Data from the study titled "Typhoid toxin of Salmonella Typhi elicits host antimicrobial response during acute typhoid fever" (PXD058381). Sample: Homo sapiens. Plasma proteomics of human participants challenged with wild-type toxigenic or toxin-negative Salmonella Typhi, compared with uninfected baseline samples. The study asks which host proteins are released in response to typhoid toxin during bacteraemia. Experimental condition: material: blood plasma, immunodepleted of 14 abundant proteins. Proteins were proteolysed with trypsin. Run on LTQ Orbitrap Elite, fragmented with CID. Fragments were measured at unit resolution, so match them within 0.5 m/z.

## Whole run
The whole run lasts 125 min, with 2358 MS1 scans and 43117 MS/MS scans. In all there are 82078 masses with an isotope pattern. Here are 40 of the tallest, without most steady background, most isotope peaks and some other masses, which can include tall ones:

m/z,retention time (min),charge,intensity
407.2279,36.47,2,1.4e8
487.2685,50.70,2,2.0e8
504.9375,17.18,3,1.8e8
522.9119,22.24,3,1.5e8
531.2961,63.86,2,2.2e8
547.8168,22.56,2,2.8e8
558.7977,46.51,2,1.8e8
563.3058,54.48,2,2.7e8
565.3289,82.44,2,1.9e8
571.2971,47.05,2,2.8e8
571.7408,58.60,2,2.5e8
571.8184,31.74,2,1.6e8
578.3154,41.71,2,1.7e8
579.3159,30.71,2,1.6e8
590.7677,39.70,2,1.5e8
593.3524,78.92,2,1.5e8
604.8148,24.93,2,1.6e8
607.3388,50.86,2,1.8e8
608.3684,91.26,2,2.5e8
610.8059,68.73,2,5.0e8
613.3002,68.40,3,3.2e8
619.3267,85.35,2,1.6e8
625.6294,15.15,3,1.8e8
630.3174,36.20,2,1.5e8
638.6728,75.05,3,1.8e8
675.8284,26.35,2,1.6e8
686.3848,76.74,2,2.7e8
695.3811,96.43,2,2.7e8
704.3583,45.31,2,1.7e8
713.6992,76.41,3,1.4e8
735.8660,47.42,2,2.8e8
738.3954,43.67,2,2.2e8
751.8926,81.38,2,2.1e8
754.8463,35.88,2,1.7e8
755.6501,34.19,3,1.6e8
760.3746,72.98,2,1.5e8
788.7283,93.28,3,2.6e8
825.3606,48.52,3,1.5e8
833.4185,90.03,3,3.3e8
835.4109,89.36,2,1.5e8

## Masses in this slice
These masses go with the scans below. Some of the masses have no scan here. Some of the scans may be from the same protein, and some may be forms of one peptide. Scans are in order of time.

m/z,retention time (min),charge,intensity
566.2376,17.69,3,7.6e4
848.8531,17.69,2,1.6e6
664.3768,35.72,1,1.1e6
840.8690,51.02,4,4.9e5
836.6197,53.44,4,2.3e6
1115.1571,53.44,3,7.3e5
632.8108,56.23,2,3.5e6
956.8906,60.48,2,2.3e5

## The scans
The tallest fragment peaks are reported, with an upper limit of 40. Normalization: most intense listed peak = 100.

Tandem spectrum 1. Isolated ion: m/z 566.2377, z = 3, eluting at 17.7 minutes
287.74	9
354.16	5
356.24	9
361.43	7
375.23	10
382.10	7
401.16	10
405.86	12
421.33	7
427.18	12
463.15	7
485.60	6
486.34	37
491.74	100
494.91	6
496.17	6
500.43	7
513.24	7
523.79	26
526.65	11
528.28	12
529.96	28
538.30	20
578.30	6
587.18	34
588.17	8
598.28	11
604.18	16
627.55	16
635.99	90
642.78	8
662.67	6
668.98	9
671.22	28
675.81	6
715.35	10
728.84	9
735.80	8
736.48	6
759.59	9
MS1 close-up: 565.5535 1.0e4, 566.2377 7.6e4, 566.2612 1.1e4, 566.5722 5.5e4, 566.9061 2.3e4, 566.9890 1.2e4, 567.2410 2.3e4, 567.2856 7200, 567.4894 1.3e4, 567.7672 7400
Fragment ions: 491.74 y10++, 635.99 y12++, 486.34 y14+++, 587.18 b5, 671.22 y13++, 405.86 y8++, 427.18 b4, 375.23 y3, 715.35 b6, 728.84 y14++, 356.24 b3, 588.17 b5 iso1
Matches:
1. (-17.03)-QEDAC(+57.02)QGDSGGPHVTR, probability 0.99
From: Coagulation factor X (F10, P00742)

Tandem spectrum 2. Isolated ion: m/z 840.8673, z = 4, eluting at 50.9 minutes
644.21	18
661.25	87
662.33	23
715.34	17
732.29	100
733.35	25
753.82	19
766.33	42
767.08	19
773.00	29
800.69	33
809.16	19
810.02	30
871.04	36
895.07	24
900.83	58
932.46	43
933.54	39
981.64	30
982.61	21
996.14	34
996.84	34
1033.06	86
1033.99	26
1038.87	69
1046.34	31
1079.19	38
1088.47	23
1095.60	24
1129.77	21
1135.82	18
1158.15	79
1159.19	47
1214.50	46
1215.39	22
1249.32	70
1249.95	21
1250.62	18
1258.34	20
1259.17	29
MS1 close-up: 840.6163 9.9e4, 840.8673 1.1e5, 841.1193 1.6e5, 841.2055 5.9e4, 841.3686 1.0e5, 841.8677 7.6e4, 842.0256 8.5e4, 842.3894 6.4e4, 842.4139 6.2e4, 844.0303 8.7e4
Fragment ions: 732.29 y6, 661.25 y5, 1158.15 b19++, 1214.50 b20++, 932.46 y8, 1079.19 b17++, 981.64 b25+++, 733.35 y6 iso1, 895.07 b14++, 662.33 y5 iso1, 1129.77 b18++, 1258.34 b21++, 1135.82 y20++, 644.21 y5-NH3, 715.34 y6-NH3
Matches:
1. M(+15.99)VQEQC(+57.02)C(+57.02)HSQLEELHC(+57.02)ATGISLANEQDR selected as M+1, probability 0.85
From: Fibulin-1 (FBLN1, P23142)

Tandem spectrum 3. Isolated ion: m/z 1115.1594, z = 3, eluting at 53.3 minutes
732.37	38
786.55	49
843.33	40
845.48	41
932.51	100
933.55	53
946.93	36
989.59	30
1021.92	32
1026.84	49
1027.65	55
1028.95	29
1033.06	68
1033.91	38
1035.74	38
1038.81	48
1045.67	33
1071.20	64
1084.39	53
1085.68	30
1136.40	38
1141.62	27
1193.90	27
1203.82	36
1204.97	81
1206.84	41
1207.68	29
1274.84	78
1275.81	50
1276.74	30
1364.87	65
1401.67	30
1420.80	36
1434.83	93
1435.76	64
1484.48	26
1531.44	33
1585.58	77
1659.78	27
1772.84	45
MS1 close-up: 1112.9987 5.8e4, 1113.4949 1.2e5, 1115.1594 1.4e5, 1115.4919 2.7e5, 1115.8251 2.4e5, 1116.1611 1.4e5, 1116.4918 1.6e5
Fragment ions: 932.51 y8, 1434.83 y13, 1204.97 y21++, 1274.84 y12, 1585.58 b27++, 1364.87 y23++, 1435.76 y13 iso1, 1071.20 b17++, 933.55 y8 iso1, 1275.81 y12 iso1, 786.55 y14++, 1038.81 y26+++, 1772.84 b14, 1206.84 b20++, 845.48 y7, 843.33 y15++, 1035.74 b16++, 1136.40 y20++, 732.37 y6, 1203.82 y11, 1045.67 y9, 1401.67 b11, 1028.95 y18++, 1659.78 b13, 1484.48 y25-H2O++
Matches:
1. MVQEQC(+57.02)C(+57.02)HSQLEELHC(+57.02)ATGISLANEQDR, probability 0.99
From: Fibulin-1 (FBLN1, P23142)

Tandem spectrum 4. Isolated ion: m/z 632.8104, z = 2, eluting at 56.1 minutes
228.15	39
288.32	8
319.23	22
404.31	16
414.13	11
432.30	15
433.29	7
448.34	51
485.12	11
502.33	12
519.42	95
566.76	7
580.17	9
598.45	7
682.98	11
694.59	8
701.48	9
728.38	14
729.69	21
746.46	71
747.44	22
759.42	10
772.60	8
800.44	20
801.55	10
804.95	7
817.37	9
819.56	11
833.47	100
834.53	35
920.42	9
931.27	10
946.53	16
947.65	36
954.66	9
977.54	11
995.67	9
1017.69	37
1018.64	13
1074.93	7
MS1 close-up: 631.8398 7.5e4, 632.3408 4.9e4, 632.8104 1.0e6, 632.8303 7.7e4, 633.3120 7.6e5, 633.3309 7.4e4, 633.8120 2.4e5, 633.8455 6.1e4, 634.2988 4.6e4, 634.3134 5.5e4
Fragment ions: 833.47 y7, 519.42 y4, 746.46 y6, 448.34 y3, 1017.69 y9, 834.53 y7 iso1, 747.44 y6 iso1, 319.23 b3, 800.44 b8-NH3, 404.31 a4, 946.53 y8, 432.30 b4, 728.38 b7-H2O, 1018.64 y9 iso1, 502.33 y4-NH3, 977.54 b9, 801.55 b8-NH3 iso1, 817.37 b8, 288.32 y2
Matches:
1. SC(+57.02)ALSNLAC(+57.02)IR, probability 0.99
From: Coagulation factor XI (F11, P03951)

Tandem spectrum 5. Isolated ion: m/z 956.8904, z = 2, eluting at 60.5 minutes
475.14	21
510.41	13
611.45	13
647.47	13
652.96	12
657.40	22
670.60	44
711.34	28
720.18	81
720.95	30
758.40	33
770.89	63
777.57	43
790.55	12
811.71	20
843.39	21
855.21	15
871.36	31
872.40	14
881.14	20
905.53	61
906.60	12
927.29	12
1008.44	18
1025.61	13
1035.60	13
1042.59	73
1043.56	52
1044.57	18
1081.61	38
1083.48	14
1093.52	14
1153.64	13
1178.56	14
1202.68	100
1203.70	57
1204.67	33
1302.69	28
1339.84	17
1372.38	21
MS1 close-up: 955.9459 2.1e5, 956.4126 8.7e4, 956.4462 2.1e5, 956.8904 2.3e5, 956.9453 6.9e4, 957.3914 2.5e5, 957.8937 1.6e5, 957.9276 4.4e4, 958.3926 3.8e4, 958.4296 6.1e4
Fragment ions: 1202.68 y9, 720.18 y11++, 1042.59 y8, 905.53 y7, 1203.70 y9 iso1, 1043.56 y8 iso1, 670.60 y10++, 777.57 y12++, 758.40 y6, 871.36 b7, 711.34 b6, 1302.69 b10, 843.39 a7, 475.14 b4, 1008.44 b8, 872.40 b7 iso1, 1025.61 y8-NH3, 510.41 y4, 611.45 y5, 906.60 y7 iso1
Matches:
1. C(+39.99)TDDVHC(+57.02)HFFTYATR, probability 0.70
From: Coagulation factor XI (F11, P03951), if the peptide is right

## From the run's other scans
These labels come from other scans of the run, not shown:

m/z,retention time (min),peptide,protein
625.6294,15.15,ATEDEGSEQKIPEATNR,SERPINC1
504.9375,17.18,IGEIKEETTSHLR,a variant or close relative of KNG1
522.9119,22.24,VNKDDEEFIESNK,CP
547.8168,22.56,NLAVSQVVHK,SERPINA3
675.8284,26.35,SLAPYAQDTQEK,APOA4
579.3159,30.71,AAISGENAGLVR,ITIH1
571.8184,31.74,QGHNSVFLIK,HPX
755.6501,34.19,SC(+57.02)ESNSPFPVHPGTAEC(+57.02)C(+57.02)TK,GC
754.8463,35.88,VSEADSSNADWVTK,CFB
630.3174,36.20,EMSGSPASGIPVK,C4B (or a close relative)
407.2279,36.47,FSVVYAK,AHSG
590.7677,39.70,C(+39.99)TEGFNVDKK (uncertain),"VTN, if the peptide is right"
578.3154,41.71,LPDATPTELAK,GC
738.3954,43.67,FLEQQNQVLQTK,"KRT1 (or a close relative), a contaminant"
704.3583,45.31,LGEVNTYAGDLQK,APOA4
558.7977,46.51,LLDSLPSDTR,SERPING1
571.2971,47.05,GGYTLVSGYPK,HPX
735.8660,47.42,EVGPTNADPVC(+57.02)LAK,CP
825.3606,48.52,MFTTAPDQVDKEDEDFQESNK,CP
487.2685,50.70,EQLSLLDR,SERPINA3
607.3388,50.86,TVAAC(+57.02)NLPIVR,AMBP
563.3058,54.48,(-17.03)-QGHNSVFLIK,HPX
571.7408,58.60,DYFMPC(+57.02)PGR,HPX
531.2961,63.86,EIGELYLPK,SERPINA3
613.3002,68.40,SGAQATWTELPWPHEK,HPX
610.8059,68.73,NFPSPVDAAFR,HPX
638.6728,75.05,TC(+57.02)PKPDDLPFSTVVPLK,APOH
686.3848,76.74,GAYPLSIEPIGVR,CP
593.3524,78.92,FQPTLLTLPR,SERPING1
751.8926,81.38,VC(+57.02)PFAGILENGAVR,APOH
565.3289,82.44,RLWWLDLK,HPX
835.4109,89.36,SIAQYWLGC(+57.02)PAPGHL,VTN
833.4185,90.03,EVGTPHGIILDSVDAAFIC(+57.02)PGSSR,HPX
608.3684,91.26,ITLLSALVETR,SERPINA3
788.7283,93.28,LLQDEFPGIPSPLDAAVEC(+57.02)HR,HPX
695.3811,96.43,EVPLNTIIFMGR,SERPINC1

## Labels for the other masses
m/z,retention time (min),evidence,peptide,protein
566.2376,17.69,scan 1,(-17.03)-QEDAC(+57.02)QGDSGGPHVTR,F10
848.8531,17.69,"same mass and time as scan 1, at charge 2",(-17.03)-QEDAC(+57.02)QGDSGGPHVTR,F10
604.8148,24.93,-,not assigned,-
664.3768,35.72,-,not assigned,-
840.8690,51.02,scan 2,M(+15.99)VQEQC(+57.02)C(+57.02)HSQLEELHC(+57.02)ATGISLANEQDR selected as M+1,FBLN1
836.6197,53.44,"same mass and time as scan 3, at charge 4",MVQEQC(+57.02)C(+57.02)HSQLEELHC(+57.02)ATGISLANEQDR,FBLN1
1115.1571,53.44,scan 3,MVQEQC(+57.02)C(+57.02)HSQLEELHC(+57.02)ATGISLANEQDR,FBLN1
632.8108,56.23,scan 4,SC(+57.02)ALSNLAC(+57.02)IR,F11
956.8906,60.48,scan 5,C(+39.99)TDDVHC(+57.02)HFFTYATR (uncertain),"F11, if the peptide is right"
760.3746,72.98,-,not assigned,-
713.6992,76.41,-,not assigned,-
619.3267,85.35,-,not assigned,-